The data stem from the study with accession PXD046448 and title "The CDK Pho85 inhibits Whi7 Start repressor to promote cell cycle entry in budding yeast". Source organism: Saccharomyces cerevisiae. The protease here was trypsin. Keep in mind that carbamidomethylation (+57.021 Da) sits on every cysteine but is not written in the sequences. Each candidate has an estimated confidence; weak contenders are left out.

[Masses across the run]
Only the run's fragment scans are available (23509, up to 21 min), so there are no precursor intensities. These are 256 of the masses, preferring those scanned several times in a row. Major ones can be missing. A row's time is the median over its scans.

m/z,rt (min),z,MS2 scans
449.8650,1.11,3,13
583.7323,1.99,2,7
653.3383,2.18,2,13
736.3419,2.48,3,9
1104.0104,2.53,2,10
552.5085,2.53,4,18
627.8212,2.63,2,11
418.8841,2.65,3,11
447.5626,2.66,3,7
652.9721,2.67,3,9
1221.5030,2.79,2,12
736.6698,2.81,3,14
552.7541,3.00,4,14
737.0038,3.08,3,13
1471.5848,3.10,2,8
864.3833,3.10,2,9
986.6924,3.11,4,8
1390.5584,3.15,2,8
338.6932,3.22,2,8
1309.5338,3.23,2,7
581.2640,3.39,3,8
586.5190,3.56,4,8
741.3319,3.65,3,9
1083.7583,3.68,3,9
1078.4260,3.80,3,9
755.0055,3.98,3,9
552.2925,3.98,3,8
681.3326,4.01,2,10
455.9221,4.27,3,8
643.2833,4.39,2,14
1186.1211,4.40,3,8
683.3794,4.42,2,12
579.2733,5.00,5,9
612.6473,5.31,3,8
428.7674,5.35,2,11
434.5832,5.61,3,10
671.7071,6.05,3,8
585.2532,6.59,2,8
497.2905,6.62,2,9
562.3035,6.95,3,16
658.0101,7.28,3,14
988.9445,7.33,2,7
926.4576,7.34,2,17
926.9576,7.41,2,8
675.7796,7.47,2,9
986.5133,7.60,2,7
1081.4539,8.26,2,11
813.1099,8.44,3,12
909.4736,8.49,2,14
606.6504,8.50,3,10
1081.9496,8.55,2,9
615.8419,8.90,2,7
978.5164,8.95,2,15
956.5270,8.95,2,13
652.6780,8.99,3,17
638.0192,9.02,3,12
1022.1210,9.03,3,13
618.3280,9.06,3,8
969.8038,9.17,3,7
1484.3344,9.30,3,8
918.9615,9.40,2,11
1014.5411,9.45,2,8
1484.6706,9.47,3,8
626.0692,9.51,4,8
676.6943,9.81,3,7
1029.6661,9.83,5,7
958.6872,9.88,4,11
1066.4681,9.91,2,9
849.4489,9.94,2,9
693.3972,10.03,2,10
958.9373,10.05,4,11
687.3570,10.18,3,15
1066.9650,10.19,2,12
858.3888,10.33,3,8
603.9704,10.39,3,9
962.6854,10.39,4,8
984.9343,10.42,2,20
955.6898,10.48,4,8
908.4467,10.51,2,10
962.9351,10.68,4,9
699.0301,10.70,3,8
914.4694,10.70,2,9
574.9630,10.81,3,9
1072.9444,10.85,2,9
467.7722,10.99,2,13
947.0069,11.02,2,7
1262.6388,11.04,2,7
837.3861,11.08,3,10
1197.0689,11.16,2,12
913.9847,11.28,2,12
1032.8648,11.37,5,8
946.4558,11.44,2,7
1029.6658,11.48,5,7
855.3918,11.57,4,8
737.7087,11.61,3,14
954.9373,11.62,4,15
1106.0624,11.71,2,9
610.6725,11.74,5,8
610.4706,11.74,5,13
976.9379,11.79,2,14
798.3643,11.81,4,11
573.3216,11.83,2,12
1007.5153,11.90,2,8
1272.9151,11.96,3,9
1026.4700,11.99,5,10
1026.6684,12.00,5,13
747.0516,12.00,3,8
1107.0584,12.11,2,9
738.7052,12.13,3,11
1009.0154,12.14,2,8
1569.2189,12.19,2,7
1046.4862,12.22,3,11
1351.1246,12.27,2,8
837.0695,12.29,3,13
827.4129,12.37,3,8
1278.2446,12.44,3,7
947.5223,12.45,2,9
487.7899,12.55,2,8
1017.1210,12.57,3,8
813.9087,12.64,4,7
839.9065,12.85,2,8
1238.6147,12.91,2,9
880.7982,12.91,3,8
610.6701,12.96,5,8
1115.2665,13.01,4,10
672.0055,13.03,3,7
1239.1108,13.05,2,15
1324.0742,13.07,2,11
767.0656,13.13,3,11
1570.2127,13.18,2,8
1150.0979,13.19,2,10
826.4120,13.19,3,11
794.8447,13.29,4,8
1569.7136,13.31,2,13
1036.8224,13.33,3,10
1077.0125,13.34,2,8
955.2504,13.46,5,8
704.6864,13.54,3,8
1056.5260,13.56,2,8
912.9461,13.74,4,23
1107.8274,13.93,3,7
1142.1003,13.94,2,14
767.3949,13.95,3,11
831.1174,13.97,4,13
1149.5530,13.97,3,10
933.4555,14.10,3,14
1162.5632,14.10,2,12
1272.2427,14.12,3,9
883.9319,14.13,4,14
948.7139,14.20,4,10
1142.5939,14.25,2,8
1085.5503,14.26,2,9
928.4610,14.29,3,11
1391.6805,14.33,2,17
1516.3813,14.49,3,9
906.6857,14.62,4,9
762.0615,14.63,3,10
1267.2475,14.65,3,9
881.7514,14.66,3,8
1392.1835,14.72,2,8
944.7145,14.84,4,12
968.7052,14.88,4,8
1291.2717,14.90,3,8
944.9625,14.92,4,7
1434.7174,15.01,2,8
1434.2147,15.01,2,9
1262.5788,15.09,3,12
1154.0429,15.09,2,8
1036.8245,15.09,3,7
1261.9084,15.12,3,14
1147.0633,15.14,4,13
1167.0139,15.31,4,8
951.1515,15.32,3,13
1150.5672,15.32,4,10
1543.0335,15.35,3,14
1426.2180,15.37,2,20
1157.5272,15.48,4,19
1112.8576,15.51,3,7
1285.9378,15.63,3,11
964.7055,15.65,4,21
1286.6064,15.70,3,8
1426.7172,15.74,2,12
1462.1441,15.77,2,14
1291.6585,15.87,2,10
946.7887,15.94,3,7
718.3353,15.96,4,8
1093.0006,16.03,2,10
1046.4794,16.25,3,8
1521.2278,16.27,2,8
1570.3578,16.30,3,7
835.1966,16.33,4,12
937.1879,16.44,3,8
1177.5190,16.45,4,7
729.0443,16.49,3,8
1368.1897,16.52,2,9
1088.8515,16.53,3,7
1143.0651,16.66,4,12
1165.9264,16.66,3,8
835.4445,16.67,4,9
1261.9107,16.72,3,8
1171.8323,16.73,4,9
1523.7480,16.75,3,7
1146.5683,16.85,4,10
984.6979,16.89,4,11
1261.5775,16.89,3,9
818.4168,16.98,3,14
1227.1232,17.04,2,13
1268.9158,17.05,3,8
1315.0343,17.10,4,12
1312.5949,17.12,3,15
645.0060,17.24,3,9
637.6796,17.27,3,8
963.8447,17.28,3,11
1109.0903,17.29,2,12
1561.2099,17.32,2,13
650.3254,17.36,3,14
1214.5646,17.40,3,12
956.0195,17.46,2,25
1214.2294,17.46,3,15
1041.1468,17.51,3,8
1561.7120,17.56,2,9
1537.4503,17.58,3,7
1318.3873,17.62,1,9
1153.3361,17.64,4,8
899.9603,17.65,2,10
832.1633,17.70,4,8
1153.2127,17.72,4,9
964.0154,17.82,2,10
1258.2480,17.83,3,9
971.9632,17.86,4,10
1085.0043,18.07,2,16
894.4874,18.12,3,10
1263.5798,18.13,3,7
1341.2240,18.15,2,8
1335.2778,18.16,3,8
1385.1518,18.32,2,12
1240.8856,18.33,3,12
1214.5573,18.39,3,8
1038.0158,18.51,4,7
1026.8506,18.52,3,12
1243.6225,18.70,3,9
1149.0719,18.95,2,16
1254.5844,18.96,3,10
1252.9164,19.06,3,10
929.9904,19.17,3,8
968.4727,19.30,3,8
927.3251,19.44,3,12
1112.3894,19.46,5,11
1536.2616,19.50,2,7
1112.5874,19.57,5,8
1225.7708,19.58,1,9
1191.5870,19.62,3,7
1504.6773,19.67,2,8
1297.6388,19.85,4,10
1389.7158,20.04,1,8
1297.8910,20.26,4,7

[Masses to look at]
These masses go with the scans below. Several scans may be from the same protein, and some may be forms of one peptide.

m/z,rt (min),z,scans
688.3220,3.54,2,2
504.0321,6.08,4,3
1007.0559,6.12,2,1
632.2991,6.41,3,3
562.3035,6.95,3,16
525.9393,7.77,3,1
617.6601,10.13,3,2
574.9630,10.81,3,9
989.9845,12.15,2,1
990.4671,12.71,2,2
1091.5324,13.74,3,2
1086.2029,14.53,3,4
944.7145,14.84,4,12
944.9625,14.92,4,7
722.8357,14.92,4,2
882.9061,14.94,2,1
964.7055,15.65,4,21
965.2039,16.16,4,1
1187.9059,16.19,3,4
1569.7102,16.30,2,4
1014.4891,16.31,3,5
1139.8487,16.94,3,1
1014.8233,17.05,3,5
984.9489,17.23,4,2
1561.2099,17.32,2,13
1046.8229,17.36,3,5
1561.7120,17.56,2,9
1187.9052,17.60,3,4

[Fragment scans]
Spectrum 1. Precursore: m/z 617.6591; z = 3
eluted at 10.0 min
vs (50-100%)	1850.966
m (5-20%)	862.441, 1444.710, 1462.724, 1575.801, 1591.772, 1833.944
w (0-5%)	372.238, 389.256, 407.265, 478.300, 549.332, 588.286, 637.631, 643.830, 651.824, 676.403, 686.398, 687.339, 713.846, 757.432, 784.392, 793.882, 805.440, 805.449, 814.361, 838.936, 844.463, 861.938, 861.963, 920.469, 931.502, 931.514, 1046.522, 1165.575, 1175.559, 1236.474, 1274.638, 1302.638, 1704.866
Candidate: KFLSSLEDSSAHAAFLK (confidence 0.99)
Source protein: Protein SRL3 (SRL3, P36167)
Labelled peaks:
389.256  b(3)
407.265  y(3)
478.300  y(4)
549.332  y(5)
588.286  y(11)^2
651.824  b(12)^2
676.403  b(6)
686.398  y(6)
687.339  b(13)^2
713.846  b(14)-H2O^2
757.432  y(7)
805.449  b(7)
844.463  y(8)
861.938  y(16)^2
862.441  y(16)^2 13C
920.469  b(8)
931.502  y(9)
1046.522  y(10)
1165.575  b(11)
1175.559  y(11)
1274.638  a(12)
1302.638  b(12)
1444.710  b(14)
1462.724  y(14)
1575.801  y(15)
1591.772  b(15)
1704.866  b(16)
1850.966  parent

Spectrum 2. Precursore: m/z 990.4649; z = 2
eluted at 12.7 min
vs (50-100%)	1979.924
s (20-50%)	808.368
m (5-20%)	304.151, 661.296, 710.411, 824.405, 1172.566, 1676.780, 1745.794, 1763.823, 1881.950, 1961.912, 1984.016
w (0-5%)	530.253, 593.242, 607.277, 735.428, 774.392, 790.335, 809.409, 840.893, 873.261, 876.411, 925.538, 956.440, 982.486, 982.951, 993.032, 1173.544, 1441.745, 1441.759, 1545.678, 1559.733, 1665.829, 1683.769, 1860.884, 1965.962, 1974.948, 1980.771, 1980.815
Candidate: SKNAEMFPSPT[Phospho]PPLVSPT (confidence 0.50) or SKNAEMFPS[Phospho]PTPPLVSPT (confidence 0.40)
The peaks do not settle the modification site.
Source protein: Protein SRL3 (SRL3, P36167)
Labelled peaks for the first candidate:
304.151  y(3)
530.253  b(5)
661.296  b(6)
710.411  y(7)
808.368  b(7)
1172.566  y(11)
1665.829  b(16)-H3PO4
1676.780  b(15)
1745.794  b(16)-H2O
1763.823  b(16)
1860.884  b(17)
1979.924  parent

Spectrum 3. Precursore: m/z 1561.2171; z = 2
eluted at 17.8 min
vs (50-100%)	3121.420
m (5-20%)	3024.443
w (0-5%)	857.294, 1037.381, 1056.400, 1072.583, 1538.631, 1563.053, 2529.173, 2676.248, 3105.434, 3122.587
Candidate: NAEMFPS[Phospho]PTPPLVSPTAVIEEENDDSVR (confidence 0.50)
Source protein: Protein SRL3 (SRL3, P36167), if the peptide is right
Labelled peaks:
857.294  b(7)
1037.381  b(9)-H2O
2529.173  y(23)
2676.248  y(24)
3121.420  parent

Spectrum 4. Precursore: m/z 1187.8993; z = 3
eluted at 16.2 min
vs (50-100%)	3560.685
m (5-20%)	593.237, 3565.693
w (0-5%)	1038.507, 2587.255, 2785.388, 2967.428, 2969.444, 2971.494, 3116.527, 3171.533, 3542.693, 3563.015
Candidate: NAEMFPSPTPPLVSPTAVIEEEN[Deamidated]DDSVREFSR (confidence 0.40)
Source protein: Protein SRL3 (SRL3, P36167), if the peptide is right
Labelled peaks:
593.237  b(5)
2587.255  y(23)
2785.388  y(25)
2969.444  y(27)
3116.527  y(28)

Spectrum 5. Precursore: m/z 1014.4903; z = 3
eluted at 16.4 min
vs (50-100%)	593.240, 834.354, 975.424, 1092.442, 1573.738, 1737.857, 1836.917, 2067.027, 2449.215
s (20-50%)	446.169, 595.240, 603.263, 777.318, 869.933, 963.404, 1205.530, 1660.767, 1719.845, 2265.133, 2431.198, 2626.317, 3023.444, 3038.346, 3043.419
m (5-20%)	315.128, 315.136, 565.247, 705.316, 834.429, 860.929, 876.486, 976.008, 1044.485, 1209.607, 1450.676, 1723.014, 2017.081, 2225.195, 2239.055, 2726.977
Candidate: NAEMFPSPTPPLVSPTAVIEEENDDSVR (confidence 0.90)
Source protein: Protein SRL3 (SRL3, P36167)
Labelled peaks:
315.128  b(3)
446.169  b(4)
565.247  a(5)
593.240  b(5)
603.263  y(10)^2
705.316  y(6)
777.318  b(7)
834.354  y(7)
963.404  y(8)
975.424  b(9)
1092.442  y(9)
1205.530  y(10)
1573.738  y(14)
1660.767  y(15)
1719.845  b(17)-H2O
1737.857  b(17)
1836.917  b(18)
2067.027  y(19)
2265.133  y(21)
2431.198  y(23)-H2O
2449.215  y(23)

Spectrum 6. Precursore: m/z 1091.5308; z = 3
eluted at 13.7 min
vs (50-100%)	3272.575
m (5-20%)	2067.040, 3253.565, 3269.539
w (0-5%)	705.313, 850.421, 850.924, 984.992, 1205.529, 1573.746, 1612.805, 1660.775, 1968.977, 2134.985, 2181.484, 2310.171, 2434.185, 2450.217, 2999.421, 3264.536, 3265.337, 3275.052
Against scan 5, the neutral mass is about 231.12 Da heavier. Recurring here: that scan's y(6), y(10), y(14), y(15) and y(19). Shifted by that mass: that scan's b(17) to 1968.977 (b(19) here).
Candidate: SKNAEM[Oxidation]FPSPTPPLVSPTAVIEEENDDSVR (confidence 0.90)
Source protein: Protein SRL3 (SRL3, P36167)
Labelled peaks:
705.313  y(6)
850.421  b(16)^2
984.992  b(19)^2
1205.529  y(10)
1573.746  y(14)
1612.805  b(15)
1660.775  y(15)
1968.977  b(19)
2067.040  y(19)
2310.171  b(22)
3272.575  parent

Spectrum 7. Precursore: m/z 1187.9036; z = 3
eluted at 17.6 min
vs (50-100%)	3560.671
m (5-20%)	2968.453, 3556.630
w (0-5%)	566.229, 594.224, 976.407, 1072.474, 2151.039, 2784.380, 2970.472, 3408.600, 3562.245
Candidate: N[Deamidated]AEMFPSPTPPLVSPTAVIEEENDDSVREFSR (confidence 0.45) or NAEMFPSPTPPLVSPTAVIEEENDDSVREFSR picked at isotope +1 (confidence 0.05)
The 1 Da shift has two readings: isotope or deamidation.
Source protein: Protein SRL3 (SRL3, P36167), if the peptide is right
Labelled peaks for the first candidate:
566.229  a(5)
594.224  b(5)
976.407  b(9)
2784.380  y(25)
2968.453  y(27)

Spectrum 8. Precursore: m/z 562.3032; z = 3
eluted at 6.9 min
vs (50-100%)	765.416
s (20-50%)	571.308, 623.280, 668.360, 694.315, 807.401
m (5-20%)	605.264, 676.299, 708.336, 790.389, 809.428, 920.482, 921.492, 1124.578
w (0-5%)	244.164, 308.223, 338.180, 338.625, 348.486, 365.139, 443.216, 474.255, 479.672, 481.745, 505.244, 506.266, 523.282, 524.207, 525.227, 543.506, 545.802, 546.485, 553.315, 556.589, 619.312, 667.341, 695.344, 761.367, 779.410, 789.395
Candidate: EHEQVALIPPPPTEK (confidence 0.99)
Source protein: Protein SRL3 (SRL3, P36167)
Labelled peaks:
474.255  y(4)
524.207  b(4)
571.308  y(5)
605.264  b(5)-H2O
619.312  internal-PPPPTE
623.280  b(5)
668.360  y(6)
676.299  b(6)-H2O
694.315  b(6)
765.416  y(7)
779.410  a(7)
789.395  b(7)-H2O
807.401  b(7)
920.482  b(8)

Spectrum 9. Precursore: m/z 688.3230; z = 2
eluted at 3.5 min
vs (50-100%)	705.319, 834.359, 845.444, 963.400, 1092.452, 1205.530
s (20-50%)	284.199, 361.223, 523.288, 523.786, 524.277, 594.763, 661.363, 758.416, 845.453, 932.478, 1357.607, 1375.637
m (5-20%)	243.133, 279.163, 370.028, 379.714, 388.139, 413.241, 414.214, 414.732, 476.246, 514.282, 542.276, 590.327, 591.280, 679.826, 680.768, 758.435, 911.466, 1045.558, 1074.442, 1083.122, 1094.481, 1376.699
Compared with scan 5, the neutral mass is about 1665.82 Da lighter. The peaks in common include that scan's y(6), y(7), y(8), y(9) and y(10).
Candidate: AVIEEENDDSVR (confidence 0.99)
Source protein: Protein SRL3 (SRL3, P36167)
Labelled peaks:
243.133  internal-IE
284.199  b(3)
361.223  y(3)
388.139  internal-EEE
413.241  b(4)
476.246  y(4)
524.277  b(5)-H2O
542.276  b(5)
591.280  y(5)
594.763  y(10)-NH3^2
705.319  y(6)
834.359  y(7)
963.400  y(8)
1074.442  y(9)-H2O
1092.452  y(9)
1205.530  y(10)
1375.637  parent

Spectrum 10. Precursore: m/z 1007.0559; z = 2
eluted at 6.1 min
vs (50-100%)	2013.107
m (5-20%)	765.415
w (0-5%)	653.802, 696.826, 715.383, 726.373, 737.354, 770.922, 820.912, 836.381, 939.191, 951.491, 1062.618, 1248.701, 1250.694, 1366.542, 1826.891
Compared with scan 8, this peptide measures about 328.21 Da heavier. Recurring here: scan 8's y(7). Moved by the same mass: that scan's b(5) to 951.491 (b(8) here), b(8) to 1248.701 (b(11) here).
Candidate: LSKEHEQVALIPPPPTEK (confidence 0.60)
Source protein: Protein SRL3 (SRL3, P36167), if the peptide is right
Labelled peaks:
765.415  y(7)
951.491  b(8)
1062.618  y(10)
1248.701  b(11)
2013.107  parent

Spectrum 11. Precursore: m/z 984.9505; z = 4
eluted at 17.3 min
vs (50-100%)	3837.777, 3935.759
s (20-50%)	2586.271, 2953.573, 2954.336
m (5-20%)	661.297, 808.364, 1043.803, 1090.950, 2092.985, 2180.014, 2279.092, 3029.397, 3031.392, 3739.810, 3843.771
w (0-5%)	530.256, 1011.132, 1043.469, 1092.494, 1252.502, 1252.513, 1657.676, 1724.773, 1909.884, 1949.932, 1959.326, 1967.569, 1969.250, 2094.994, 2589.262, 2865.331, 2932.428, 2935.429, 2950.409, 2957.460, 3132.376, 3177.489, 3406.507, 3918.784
Candidate: SKNAEMFPS[Phospho]PT[Phospho]PPLVSPTAVIEEENDDSVREFSR picked at isotope +1 (confidence 0.90)
Source protein: Protein SRL3 (SRL3, P36167)
Labelled peaks:
530.256  b(5)
661.297  b(6)
808.364  b(7)
1043.469  y(27)^3
1043.803  y(27)^3 13C
1092.494  y(28)^3
1252.502  b(11)-H3PO4
1657.676  b(14)
1724.773  y(14)
2092.985  y(18)
2180.014  y(19)
2279.092  y(20)
2586.271  y(23)
3177.489  y(28)-H3PO4
3406.507  y(29)
3935.759  parent

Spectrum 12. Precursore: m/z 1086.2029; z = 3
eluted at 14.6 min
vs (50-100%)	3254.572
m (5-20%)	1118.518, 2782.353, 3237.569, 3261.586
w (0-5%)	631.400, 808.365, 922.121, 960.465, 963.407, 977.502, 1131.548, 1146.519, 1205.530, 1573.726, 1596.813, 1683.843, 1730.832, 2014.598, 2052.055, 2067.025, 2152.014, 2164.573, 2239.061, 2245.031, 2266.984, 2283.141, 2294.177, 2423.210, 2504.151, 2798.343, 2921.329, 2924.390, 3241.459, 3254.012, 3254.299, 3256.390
Relative to scan 6, the neutral mass is about 15.98 Da lighter. Shared peaks include that scan's y(10), y(14) and y(19). Shifted by that mass: that scan's b(15) to 1596.813, b(22) to 2294.177.
Candidate: SKNAEMFPSPTPPLVSPTAVIEEENDDSVR (confidence 0.60)
Source protein: Protein SRL3 (SRL3, P36167), if the peptide is right
Labelled peaks:
808.365  b(7)
963.407  y(8)
1205.530  y(10)
1573.726  y(14)
1596.813  b(15)
1683.843  b(16)
2052.055  b(20)
2067.025  y(19)
2294.177  b(22)
2423.210  b(23)

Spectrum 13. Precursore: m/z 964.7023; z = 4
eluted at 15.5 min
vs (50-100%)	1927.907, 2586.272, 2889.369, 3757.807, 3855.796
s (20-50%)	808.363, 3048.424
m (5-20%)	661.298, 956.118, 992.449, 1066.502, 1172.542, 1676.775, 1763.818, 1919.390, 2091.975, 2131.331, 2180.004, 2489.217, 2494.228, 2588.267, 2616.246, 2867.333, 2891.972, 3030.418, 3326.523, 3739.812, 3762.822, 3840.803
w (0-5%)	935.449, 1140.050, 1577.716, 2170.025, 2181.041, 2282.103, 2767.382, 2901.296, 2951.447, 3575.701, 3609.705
Candidate: SKNAEMFPSPT[Phospho]PPLVSPTAVIEEENDDSVREFSR (confidence 0.80) or SKNAEMFPS[Phospho]PTPPLVSPTAVIEEENDDSVREFSR (confidence 0.10)
The peaks do not settle the modification site.
Source protein: Protein SRL3 (SRL3, P36167)
Labelled peaks for the first candidate:
661.298  b(6)
808.363  b(7)
992.449  b(9)
1066.502  b(20)^2
1140.050  y(20)^2
1172.542  b(11)-H3PO4
1577.716  b(14)
1676.775  b(15)
1763.818  b(16)
2180.004  y(19)
2489.217  y(22)
2586.272  y(23)
3030.418  y(27)-H2O
3048.424  y(27)
3326.523  y(29)
3855.796  parent

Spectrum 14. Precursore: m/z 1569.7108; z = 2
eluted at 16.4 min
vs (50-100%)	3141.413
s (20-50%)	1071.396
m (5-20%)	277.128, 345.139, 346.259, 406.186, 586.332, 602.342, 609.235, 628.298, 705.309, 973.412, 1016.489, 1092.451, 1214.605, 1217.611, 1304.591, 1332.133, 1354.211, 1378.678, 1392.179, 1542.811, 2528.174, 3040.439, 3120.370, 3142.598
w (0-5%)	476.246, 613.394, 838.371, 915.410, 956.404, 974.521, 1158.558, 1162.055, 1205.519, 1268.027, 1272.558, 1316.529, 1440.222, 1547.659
Candidate: NAEM[Oxidation]FPSPT[Phospho]PPLVSPTAVIEEENDDSVR picked at isotope +1 (confidence 0.45) or NAEM[Oxidation]FPS[Phospho]PTPPLVSPTAVIEEENDDSVR picked at isotope +1 (confidence 0.20) or NAEM[Oxidation]FPSPTPPLVS[Phospho]PTAVIEEENDDSVR picked at isotope +1 (confidence 0.15) or NAEM[Oxidation]FPSPTPPLVSPT[Phospho]AVIEEENDDSVR picked at isotope +1 (confidence 0.10)
The peaks do not settle the modification site.
Source protein: Protein SRL3 (SRL3, P36167)
Labelled peaks for the first candidate:
476.246  y(4)
609.235  b(5)
705.309  y(6)
973.412  b(9)-H3PO4
1071.396  b(9)
1092.451  y(9)
1205.519  y(10)
1304.591  y(11)
1547.659  b(14)-NH3

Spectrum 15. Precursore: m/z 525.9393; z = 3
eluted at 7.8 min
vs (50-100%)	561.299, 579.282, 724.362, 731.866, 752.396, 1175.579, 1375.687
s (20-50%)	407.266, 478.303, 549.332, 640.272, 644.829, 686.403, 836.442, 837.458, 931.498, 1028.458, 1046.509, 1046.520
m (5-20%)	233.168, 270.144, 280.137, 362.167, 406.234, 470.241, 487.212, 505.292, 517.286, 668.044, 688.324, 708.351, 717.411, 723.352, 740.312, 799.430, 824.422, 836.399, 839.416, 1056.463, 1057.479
Compared with scan 1, this peptide measures about 275.16 Da lighter. Recurring here: scan 1's y(3), y(4), y(5), y(6), y(9), y(10) and y(11).
Candidate: LSSLEDSSAHAAFLK (confidence 0.99)
Source protein: Protein SRL3 (SRL3, P36167)
Labelled peaks:
270.144  b(3)-H2O
407.266  y(3)
478.303  y(4)
549.332  y(5)
579.282  y(11)-H2O^2
644.829  y(12)^2
686.403  y(6)
723.352  y(14)-NH3^2
731.866  y(14)^2
931.498  y(9)
1046.520  y(10)
1175.579  y(11)
1375.687  y(13)

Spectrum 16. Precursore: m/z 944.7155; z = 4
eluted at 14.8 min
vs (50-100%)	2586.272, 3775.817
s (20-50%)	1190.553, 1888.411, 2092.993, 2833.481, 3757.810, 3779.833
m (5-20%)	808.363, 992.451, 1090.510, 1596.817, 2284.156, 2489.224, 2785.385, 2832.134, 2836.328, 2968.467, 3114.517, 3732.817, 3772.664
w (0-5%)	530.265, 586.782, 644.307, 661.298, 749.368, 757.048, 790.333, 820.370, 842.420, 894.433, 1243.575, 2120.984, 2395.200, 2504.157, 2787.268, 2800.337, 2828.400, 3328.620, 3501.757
Candidate: SKNAEMFPSPTPPLVSPTAVIEEENDDSVREFSR (confidence 0.90)
Source protein: Protein SRL3 (SRL3, P36167)
Labelled peaks:
530.265  b(5)
586.782  b(11)-H2O^2
644.307  b(12)^2
661.298  b(6)
749.368  b(14)^2
808.363  b(7)
842.420  b(16)^2
992.451  b(9)
1090.510  y(19)^2
1190.553  b(11)
1596.817  b(15)
1888.411  parent^2
2092.993  y(18)
2489.224  y(22)
2586.272  y(23)
2968.467  y(27)
3775.817  parent

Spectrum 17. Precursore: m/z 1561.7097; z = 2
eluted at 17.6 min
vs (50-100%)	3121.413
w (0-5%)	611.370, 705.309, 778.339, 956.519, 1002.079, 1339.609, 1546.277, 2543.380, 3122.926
Candidate: NAEMFPSPTPPLVS[Phospho]PTAVIEEENDDSVR picked at isotope +1 (confidence 0.25) or NAEMFPSPT[Phospho]PPLVSPTAVIEEENDDSVR picked at isotope +1 (confidence 0.15) or NAEMFPSPTPPLVSPT[Phospho]AVIEEENDDSVR picked at isotope +1 (confidence 0.10)
The peaks do not settle the modification site.
Source protein: Protein SRL3 (SRL3, P36167), if the peptide is right
Labelled peaks for the first candidate:
705.309  y(6)
3121.413  parent

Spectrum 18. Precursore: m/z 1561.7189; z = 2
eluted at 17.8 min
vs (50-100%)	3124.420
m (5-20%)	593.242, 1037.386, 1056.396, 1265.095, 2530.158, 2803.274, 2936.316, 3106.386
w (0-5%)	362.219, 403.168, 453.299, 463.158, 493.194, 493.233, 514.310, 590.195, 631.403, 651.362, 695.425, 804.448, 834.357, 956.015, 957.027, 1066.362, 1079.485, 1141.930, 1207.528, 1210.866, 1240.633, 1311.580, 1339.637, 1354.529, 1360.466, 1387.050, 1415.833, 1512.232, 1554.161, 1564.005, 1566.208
Candidate: NAEMFPSPT[Phospho]PPLVSPTAVIEEENDDSVR picked at isotope +1 (confidence 0.10) or NAEMFPS[Phospho]PTPPLVSPTAVIEEENDDSVR picked at isotope +1 (confidence 0.10) or NAEMFPSPTPPLVS[Phospho]PTAVIEEENDDSVR picked at isotope +1 (confidence 0.10) or NAEMFPSPTPPLVSPT[Phospho]AVIEEENDDSVR picked at isotope +1 (confidence 0.05)
The peaks do not settle the modification site.
Source protein: Protein SRL3 (SRL3, P36167), if the peptide is right
Labelled peaks for the first candidate:
593.242  b(5)
834.357  y(7)
1037.386  b(9)-H2O
1265.095  y(23)^2
1512.232  parent-H3PO4^2
2936.316  y(26)

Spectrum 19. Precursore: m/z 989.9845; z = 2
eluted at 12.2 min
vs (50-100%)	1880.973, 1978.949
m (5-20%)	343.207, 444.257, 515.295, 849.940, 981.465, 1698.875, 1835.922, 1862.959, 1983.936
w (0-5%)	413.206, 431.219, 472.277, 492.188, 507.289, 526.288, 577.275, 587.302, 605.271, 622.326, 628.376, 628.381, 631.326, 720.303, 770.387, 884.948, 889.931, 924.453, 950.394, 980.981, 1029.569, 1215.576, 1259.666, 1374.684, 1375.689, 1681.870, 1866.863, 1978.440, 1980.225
Candidate: IS[Phospho]PNLDTESNSLLATPAR (confidence 0.99)
Source protein: Protein SRL3 (SRL3, P36167)
Labelled peaks:
343.207  y(3)
444.257  y(4)
492.188  b(4)
507.289  b(5)-H3PO4
515.295  y(5)
577.275  a(5)
605.271  b(5)
622.326  b(6)-H3PO4
628.376  y(6)
720.303  b(6)
849.940  y(16)^2
950.394  b(8)
980.981  parent-H2O^2
981.465  parent-NH3^2
1029.569  y(10)
1259.666  y(12)
1374.684  y(13)
1681.870  y(16)-NH3
1698.875  y(16)
1978.949  parent

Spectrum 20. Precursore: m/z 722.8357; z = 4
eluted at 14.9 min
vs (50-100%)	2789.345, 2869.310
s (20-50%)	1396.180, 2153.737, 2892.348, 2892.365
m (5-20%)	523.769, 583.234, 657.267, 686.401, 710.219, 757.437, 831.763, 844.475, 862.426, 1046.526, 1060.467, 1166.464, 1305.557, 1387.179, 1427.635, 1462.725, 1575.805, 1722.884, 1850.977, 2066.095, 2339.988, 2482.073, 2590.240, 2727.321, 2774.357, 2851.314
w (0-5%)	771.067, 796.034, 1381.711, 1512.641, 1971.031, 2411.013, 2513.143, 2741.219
Candidate: CHS[Phospho]LDESKKFLSSLEDSSAHAAFLK picked at isotope +1 (confidence 0.80) or CHSLDES[Phospho]KKFLSSLEDSSAHAAFLK picked at isotope +1 (confidence 0.20)
The peaks do not settle the modification site.
Source protein: Protein SRL3 (SRL3, P36167)
Labelled peaks for the first candidate:
523.769  y(10)^2
583.234  b(9)^2
686.401  y(6)
757.437  y(7)
844.475  y(8)
1046.526  y(10)
1305.557  b(23)-H2O^2
1462.725  y(14)
1512.641  b(12)
1575.805  y(15)
1722.884  y(16)
1850.977  y(17)
2066.095  y(19)
2590.240  y(23)
2727.321  y(24)
2741.219  b(24)

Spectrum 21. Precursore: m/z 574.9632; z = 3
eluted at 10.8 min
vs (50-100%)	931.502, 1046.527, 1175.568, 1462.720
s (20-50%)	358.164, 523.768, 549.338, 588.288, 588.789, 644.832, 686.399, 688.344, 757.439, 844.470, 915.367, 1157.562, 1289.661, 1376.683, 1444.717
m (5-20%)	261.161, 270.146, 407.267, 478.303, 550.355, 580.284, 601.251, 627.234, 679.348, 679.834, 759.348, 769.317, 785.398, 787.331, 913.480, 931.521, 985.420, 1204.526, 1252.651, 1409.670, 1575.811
Relative to scan 1, the neutral mass is about 128.09 Da lighter. Shared peaks include scan 1's y(7), y(8), y(9), y(10), y(11), y(11)^2, y(14) and y(15). Shifted by that mass: scan 1's b(3) to 261.161 (b(2) here).
Candidate: FLSSLEDSSAHAAFLK (confidence 0.99)
Source protein: Protein SRL3 (SRL3, P36167)
Labelled peaks:
261.161  b(2)
358.164  internal-LED
407.267  y(3)
478.303  y(4)
523.768  y(10)^2
549.338  y(5)
588.288  y(11)^2
588.789  y(11)^2 13C
644.832  y(12)^2
679.348  y(13)-H2O^2
679.834  y(13)-NH3^2
686.399  y(6)
688.344  y(13)^2
757.439  y(7)
844.470  y(8)
931.502  y(9)
1046.527  y(10)
1157.562  y(11)-H2O
1175.568  y(11)
1444.717  y(14)-H2O
1462.720  y(14)
1575.811  y(15)

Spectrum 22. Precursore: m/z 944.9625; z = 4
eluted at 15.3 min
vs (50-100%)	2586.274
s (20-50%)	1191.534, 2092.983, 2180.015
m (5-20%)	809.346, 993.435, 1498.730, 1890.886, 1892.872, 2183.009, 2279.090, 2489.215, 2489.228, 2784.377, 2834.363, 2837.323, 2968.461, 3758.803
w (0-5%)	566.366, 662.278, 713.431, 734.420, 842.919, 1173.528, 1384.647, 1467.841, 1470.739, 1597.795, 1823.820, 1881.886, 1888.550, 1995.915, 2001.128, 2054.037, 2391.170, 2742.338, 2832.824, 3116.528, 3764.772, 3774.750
Relative to scan 16, this peptide measures about 0.99 Da heavier. The peaks in common include scan 16's y(18), y(22), y(23) and y(27). Moved by the same mass: that scan's b(6) to 662.278, b(7) to 809.346, b(9) to 993.435, b(11) to 1191.534, b(15) to 1597.795.
Candidate: SKN[Deamidated]AEMFPSPTPPLVSPTAVIEEENDDSVREFSR (confidence 0.80)
Source protein: Protein SRL3 (SRL3, P36167), if the peptide is right
Labelled peaks:
662.278  b(6)
809.346  b(7)
842.919  b(16)^2
993.435  b(9)
1173.528  b(11)-H2O
1191.534  b(11)
1470.739  a(14)
1498.730  b(14)
1597.795  b(15)
1995.915  y(17)
2092.983  y(18)
2180.015  y(19)
2279.090  y(20)
2489.215  y(22)
2586.274  y(23)
2784.377  y(25)
2968.461  y(27)

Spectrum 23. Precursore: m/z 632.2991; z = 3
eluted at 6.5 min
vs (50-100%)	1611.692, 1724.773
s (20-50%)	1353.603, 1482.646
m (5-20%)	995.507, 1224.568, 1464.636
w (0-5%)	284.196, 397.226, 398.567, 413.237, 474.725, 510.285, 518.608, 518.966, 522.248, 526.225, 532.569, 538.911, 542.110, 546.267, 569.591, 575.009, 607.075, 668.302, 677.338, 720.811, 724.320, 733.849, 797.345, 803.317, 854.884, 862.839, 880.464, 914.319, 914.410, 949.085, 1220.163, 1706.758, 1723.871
Against scan 9, the neutral mass is about 519.24 Da heavier. The peaks in common include scan 9's b(3) and b(4). Moved by the same mass: scan 9's y(3) to 880.464 (y(7) here), y(4) to 995.507 (y(8) here), y(6) to 1224.568 (y(10) here), y(7) to 1353.603 (y(11) here), y(8) to 1482.646 (y(12) here).
Candidate: AVIEEENDDSVREFSR (confidence 0.99)
Source protein: Protein SRL3 (SRL3, P36167)
Labelled peaks:
284.196  b(3)
397.226  y(6)^2
413.237  b(4)
668.302  y(11)-H2O^2
677.338  y(5)-NH3
797.345  y(13)-H2O^2
880.464  y(7)
995.507  y(8)
1224.568  y(10)
1353.603  y(11)
1464.636  y(12)-H2O
1482.646  y(12)
1611.692  y(13)
1706.758  y(14)-H2O
1724.773  y(14)

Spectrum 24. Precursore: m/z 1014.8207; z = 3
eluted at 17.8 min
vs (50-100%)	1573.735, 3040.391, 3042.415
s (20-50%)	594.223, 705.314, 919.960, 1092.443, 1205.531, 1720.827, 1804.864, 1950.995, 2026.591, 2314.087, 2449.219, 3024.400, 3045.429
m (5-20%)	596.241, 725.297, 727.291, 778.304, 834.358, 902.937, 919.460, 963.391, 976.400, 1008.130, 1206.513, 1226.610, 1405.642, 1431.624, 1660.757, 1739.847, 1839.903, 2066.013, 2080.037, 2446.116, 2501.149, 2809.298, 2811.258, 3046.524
Compared with scan 5, the neutral mass is about 0.99 Da heavier. The peaks in common include that scan's y(6), y(7), y(8), y(9), y(10), y(14), y(15) and y(23). Shifted by that mass: scan 5's b(5) to 594.223, b(7) to 778.304, b(9) to 976.400.
Candidate: N[Deamidated]AEMFPSPTPPLVSPTAVIEEENDDSVR (confidence 0.85)
Source protein: Protein SRL3 (SRL3, P36167)
Labelled peaks:
594.223  b(5)
705.314  y(6)
778.304  b(7)
834.358  y(7)
963.391  y(8)
976.400  b(9)
1092.443  y(9)
1205.531  y(10)
1573.735  y(14)
1660.757  y(15)
1720.827  b(17)-H2O
1950.995  b(19)
2080.037  b(20)
2449.219  y(23)
3042.415  parent

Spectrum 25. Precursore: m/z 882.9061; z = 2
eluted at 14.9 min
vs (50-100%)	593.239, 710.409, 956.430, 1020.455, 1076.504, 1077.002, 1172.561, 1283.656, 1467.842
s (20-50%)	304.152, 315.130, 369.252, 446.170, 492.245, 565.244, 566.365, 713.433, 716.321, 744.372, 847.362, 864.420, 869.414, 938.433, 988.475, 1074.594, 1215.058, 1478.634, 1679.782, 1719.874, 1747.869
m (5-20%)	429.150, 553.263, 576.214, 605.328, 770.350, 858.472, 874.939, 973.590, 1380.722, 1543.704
Compared with scan 5, the neutral mass is about 1276.65 Da lighter. Shared peaks include that scan's b(3), b(4) and b(5). Moved by the same mass: that scan's y(21) to 988.475 (y(9) here), y(23) to 1172.561 (y(11) here).
Candidate: NAEMFPSPT[Phospho]PPLVSPT (confidence 0.85)
Source protein: Protein SRL3 (SRL3, P36167)
Labelled peaks:
304.152  y(3)
315.130  b(3)
446.170  b(4)
565.244  a(5)
576.214  b(5)-NH3
593.239  b(5)
710.409  y(7)
988.475  y(9)
1172.561  y(11)

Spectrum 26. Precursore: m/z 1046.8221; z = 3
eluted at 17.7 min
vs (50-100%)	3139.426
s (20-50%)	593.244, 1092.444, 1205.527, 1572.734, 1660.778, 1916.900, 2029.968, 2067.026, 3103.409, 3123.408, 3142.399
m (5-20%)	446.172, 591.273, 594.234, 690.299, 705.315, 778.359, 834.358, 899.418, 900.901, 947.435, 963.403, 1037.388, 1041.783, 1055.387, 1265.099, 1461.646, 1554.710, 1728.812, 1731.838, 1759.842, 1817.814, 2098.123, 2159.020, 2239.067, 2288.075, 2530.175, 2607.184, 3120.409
Candidate: NAEMFPS[Phospho]PTP[Oxidation]PLVSPTAVIEEENDDSVR picked at isotope +1 (confidence 0.35) or NAEMFPS[Phospho]PTPP[Oxidation]LVSPTAVIEEENDDSVR picked at isotope +1 (confidence 0.35) or NAEMFPS[Phospho]P[Oxidation]TPPLVSPTAVIEEENDDSVR picked at isotope +1 (confidence 0.05)
The peaks do not settle the modification site.
Source protein: Protein SRL3 (SRL3, P36167), if the peptide is right
Labelled peaks for the first candidate:
446.172  b(4)
591.273  y(5)
593.244  b(5)
690.299  b(6)
705.315  y(6)
778.359  y(14)-H2O^2
834.358  y(7)
963.403  y(8)
1037.388  b(9)-H2O
1055.387  b(9)
1092.444  y(9)
1205.527  y(10)
1660.778  y(15)
1759.842  y(16)

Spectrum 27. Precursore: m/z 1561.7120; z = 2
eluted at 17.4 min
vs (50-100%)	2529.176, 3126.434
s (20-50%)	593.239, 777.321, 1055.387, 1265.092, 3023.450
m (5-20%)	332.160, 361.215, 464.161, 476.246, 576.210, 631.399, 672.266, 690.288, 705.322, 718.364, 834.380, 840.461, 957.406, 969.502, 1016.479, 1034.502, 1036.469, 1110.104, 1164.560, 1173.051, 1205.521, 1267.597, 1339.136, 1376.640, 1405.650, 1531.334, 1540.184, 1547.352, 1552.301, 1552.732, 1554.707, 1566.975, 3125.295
Candidate: NAEMFPSPT[Phospho]PPLVSPTAVIEEENDDSVR picked at isotope +1 (confidence 0.55) or NAEMFPSPTPPLVSPT[Phospho]AVIEEENDDSVR picked at isotope +1 (confidence 0.15) or NAEMFPSPTPPLVS[Phospho]PTAVIEEENDDSVR picked at isotope +1 (confidence 0.15)
The peaks do not settle the modification site.
Source protein: Protein SRL3 (SRL3, P36167)
Labelled peaks for the first candidate:
332.160  internal-FPS
361.215  y(3)
476.246  y(4)
576.210  b(5)-NH3
593.239  b(5)
690.288  b(6)
705.322  y(6)
777.321  b(7)
957.406  b(9)-H3PO4
1055.387  b(9)
1173.051  y(21)^2
1205.521  y(10)
1265.092  y(23)^2
2529.176  y(23)

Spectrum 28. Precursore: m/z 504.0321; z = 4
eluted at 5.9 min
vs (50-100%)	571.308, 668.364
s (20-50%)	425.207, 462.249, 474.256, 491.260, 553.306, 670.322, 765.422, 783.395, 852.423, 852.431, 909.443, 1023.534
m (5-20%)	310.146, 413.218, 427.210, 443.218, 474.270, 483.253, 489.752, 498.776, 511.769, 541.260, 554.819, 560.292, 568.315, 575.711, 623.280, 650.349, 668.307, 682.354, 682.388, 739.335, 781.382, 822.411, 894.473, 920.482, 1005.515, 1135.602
Compared with scan 8, the neutral mass is about 328.21 Da heavier. The peaks in common include that scan's y(4), y(5), y(6) and y(7). Shifted by that mass: scan 8's b(4) to 852.423 (b(7) here), b(7) to 1135.602 (b(10) here).
Candidate: LSKEHEQVALIPPPPTEK (confidence 0.90)
Source protein: Protein SRL3 (SRL3, P36167)
Labelled peaks:
425.207  internal-PPTE
474.256  y(4)
511.769  b(9)^2
553.306  y(5)-H2O
568.315  b(10)^2
571.308  y(5)
650.349  y(6)-H2O
668.364  y(6)
765.422  y(7)
852.423  b(7)
1005.515  b(9)-NH3
1135.602  b(10)

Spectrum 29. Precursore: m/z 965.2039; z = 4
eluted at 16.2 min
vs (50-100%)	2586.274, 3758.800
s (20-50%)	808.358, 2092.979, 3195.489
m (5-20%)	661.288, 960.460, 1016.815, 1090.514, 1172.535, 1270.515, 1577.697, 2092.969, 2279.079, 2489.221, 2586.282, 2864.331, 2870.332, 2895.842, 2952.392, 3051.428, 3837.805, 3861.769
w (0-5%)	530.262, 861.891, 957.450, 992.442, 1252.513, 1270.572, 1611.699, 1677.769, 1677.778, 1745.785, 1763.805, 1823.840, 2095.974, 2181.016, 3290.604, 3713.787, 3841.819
Candidate: SKNAEMFPS[Phospho]PTPPLVSPTAVIEEENDDSVREFSR picked at isotope +2 (confidence 0.45) or SKNAEMFPSPT[Phospho]PPLVSPTAVIEEENDDSVREFSR picked at isotope +2 (confidence 0.40)
The peaks do not settle the modification site.
Source protein: Protein SRL3 (SRL3, P36167)
Labelled peaks for the first candidate:
530.262  b(5)
661.288  b(6)
808.358  b(7)
1016.815  y(27)^3
1090.514  y(19)^2
1172.535  b(11)-H3PO4
1252.513  b(11)-H2O
1270.515  b(11)
1577.697  b(14)
1611.699  y(13)
1745.785  b(16)-H2O
1763.805  b(16)
1823.840  y(15)
2092.979  y(18)
2279.079  y(20)
2489.221  y(22)
2586.274  y(23)
3195.489  y(28)

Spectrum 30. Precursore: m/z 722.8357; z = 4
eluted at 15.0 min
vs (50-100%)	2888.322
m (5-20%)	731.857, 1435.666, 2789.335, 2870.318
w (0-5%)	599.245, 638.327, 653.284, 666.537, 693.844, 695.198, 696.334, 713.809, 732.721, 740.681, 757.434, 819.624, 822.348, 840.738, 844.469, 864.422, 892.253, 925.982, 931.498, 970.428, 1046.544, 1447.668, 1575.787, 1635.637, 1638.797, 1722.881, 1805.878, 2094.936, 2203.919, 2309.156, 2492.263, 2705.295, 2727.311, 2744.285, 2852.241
Candidate: CHS[Phospho]LDESKKFLSSLEDSSAHAAFLK picked at isotope +1 (confidence 0.55) or CHSLDES[Phospho]KKFLSSLEDSSAHAAFLK picked at isotope +1 (confidence 0.30)
The peaks do not settle the modification site.
Source protein: Protein SRL3 (SRL3, P36167)
Labelled peaks for the first candidate:
731.857  y(14)^2
757.434  y(7)
844.469  y(8)
925.982  y(17)^2
931.498  y(9)
970.428  b(16)-NH3^2
1046.544  y(10)
1575.787  y(15)
1722.881  y(16)
2492.263  y(23)-H3PO4
2727.311  y(24)

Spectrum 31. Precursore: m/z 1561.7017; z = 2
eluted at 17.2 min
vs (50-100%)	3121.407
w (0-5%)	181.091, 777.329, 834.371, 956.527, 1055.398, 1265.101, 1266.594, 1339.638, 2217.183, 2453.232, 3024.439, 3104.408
Candidate: NAEMFPSPT[Phospho]PPLVSPTAVIEEENDDSVR picked at isotope +1 (confidence 0.45) or NAEMFPSPTPPLVS[Phospho]PTAVIEEENDDSVR picked at isotope +1 (confidence 0.05)
The peaks do not settle the modification site.
Source protein: Protein SRL3 (SRL3, P36167), if the peptide is right
Labelled peaks for the first candidate:
777.329  b(7)
834.371  y(7)
1055.398  b(9)
1265.101  y(23)^2
3121.407  parent

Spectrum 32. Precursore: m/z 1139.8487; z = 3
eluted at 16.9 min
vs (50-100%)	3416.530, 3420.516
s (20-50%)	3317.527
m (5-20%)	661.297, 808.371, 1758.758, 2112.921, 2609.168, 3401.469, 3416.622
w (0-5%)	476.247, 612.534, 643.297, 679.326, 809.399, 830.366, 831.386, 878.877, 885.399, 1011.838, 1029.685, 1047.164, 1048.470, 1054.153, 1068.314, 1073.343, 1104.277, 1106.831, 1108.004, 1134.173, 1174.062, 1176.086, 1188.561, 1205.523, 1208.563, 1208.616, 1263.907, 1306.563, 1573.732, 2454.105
Candidate: SKNAEMFPS[Phospho]PT[Phospho]PPLVSPTAVIEEENDDSVR picked at isotope +1 (confidence 0.55) or SKNAEMFPSPT[Phospho]PPLVS[Phospho]PTAVIEEENDDSVR picked at isotope +1 (confidence 0.20) or SKNAEMFPS[Phospho]PTPPLVS[Phospho]PTAVIEEENDDSVR picked at isotope +1 (confidence 0.10)
The peaks do not settle the modification site.
Source protein: Protein SRL3 (SRL3, P36167)
Labelled peaks for the first candidate:
476.247  y(4)
643.297  b(6)-H2O
661.297  b(6)
679.326  y(12)-H2O^2
808.371  b(7)
878.877  b(15)^2
1106.831  parent-H3PO4^3
1205.523  y(10)
1573.732  y(14)
2112.921  b(19)
2454.105  b(22)
2609.168  y(23)

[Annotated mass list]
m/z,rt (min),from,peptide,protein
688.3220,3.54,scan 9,AVIEEENDDSVR,SRL3
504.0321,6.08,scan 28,LSKEHEQVALIPPPPTEK,SRL3
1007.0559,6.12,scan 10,LSKEHEQVALIPPPPTEK (uncertain),"SRL3, if the peptide is right"
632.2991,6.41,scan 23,AVIEEENDDSVREFSR,SRL3
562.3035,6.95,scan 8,EHEQVALIPPPPTEK,SRL3
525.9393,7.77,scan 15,LSSLEDSSAHAAFLK,SRL3
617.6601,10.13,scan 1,KFLSSLEDSSAHAAFLK,SRL3
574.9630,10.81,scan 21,FLSSLEDSSAHAAFLK,SRL3
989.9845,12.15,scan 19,IS[Phospho]PNLDTESNSLLATPAR,SRL3
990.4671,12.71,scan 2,SKNAEMFPSPT[Phospho]PPLVSPT (site uncertain),SRL3
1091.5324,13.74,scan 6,SKNAEM[Oxidation]FPSPTPPLVSPTAVIEEENDDSVR,SRL3
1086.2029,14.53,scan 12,SKNAEMFPSPTPPLVSPTAVIEEENDDSVR (uncertain),"SRL3, if the peptide is right"
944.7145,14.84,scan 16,SKNAEMFPSPTPPLVSPTAVIEEENDDSVREFSR,SRL3
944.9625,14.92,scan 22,SKN[Deamidated]AEMFPSPTPPLVSPTAVIEEENDDSVREFSR (uncertain),"SRL3, if the peptide is right"
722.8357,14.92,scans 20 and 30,CHS[Phospho]LDESKKFLSSLEDSSAHAAFLK picked at isotope +1 (site uncertain),SRL3
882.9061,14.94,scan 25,NAEMFPSPT[Phospho]PPLVSPT,SRL3
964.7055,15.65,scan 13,SKNAEMFPSPT[Phospho]PPLVSPTAVIEEENDDSVREFSR (site uncertain),SRL3
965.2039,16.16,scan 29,SKNAEMFPS[Phospho]PTPPLVSPTAVIEEENDDSVREFSR picked at isotope +2 (site uncertain),SRL3
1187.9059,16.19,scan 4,NAEMFPSPTPPLVSPTAVIEEEN[Deamidated]DDSVREFSR (only a guess),"SRL3, if the peptide is right"
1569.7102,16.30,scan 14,NAEM[Oxidation]FPSPT[Phospho]PPLVSPTAVIEEENDDSVR picked at isotope +1 (site uncertain),SRL3
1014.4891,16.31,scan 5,NAEMFPSPTPPLVSPTAVIEEENDDSVR,SRL3
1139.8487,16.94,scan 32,SKNAEMFPS[Phospho]PT[Phospho]PPLVSPTAVIEEENDDSVR picked at isotope +1 (site uncertain),SRL3
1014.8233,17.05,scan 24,N[Deamidated]AEMFPSPTPPLVSPTAVIEEENDDSVR,SRL3
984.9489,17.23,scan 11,SKNAEMFPS[Phospho]PT[Phospho]PPLVSPTAVIEEENDDSVREFSR picked at isotope +1,SRL3
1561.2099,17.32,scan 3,NAEMFPS[Phospho]PTPPLVSPTAVIEEENDDSVR (only a guess),"SRL3, if the peptide is right"
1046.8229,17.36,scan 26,NAEMFPS[Phospho]PTP[Oxidation]PLVSPTAVIEEENDDSVR picked at isotope +1 (only a guess),"SRL3, if the peptide is right"
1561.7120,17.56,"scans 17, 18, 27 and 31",NAEMFPSPT[Phospho]PPLVSPTAVIEEENDDSVR picked at isotope +1 (site uncertain),SRL3
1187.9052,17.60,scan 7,N[Deamidated]AEMFPSPTPPLVSPTAVIEEENDDSVREFSR (only a guess),"SRL3, if the peptide is right"

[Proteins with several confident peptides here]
- Scans 1, 2, 5, 6, 8, 9, 11, 13, 14, 15, 16, 19, 20, 21, 23, 24, 25, 27, 28, 29, 30 and 32: 14 peptides of Protein SRL3 (SRL3, P36167). These scans cover residues 26-43, 90-123, 136-153 and 170-194 of its 246 residues. Scans 3, 4, 7, 10, 12, 17, 18, 22, 26 and 31 may belong here too.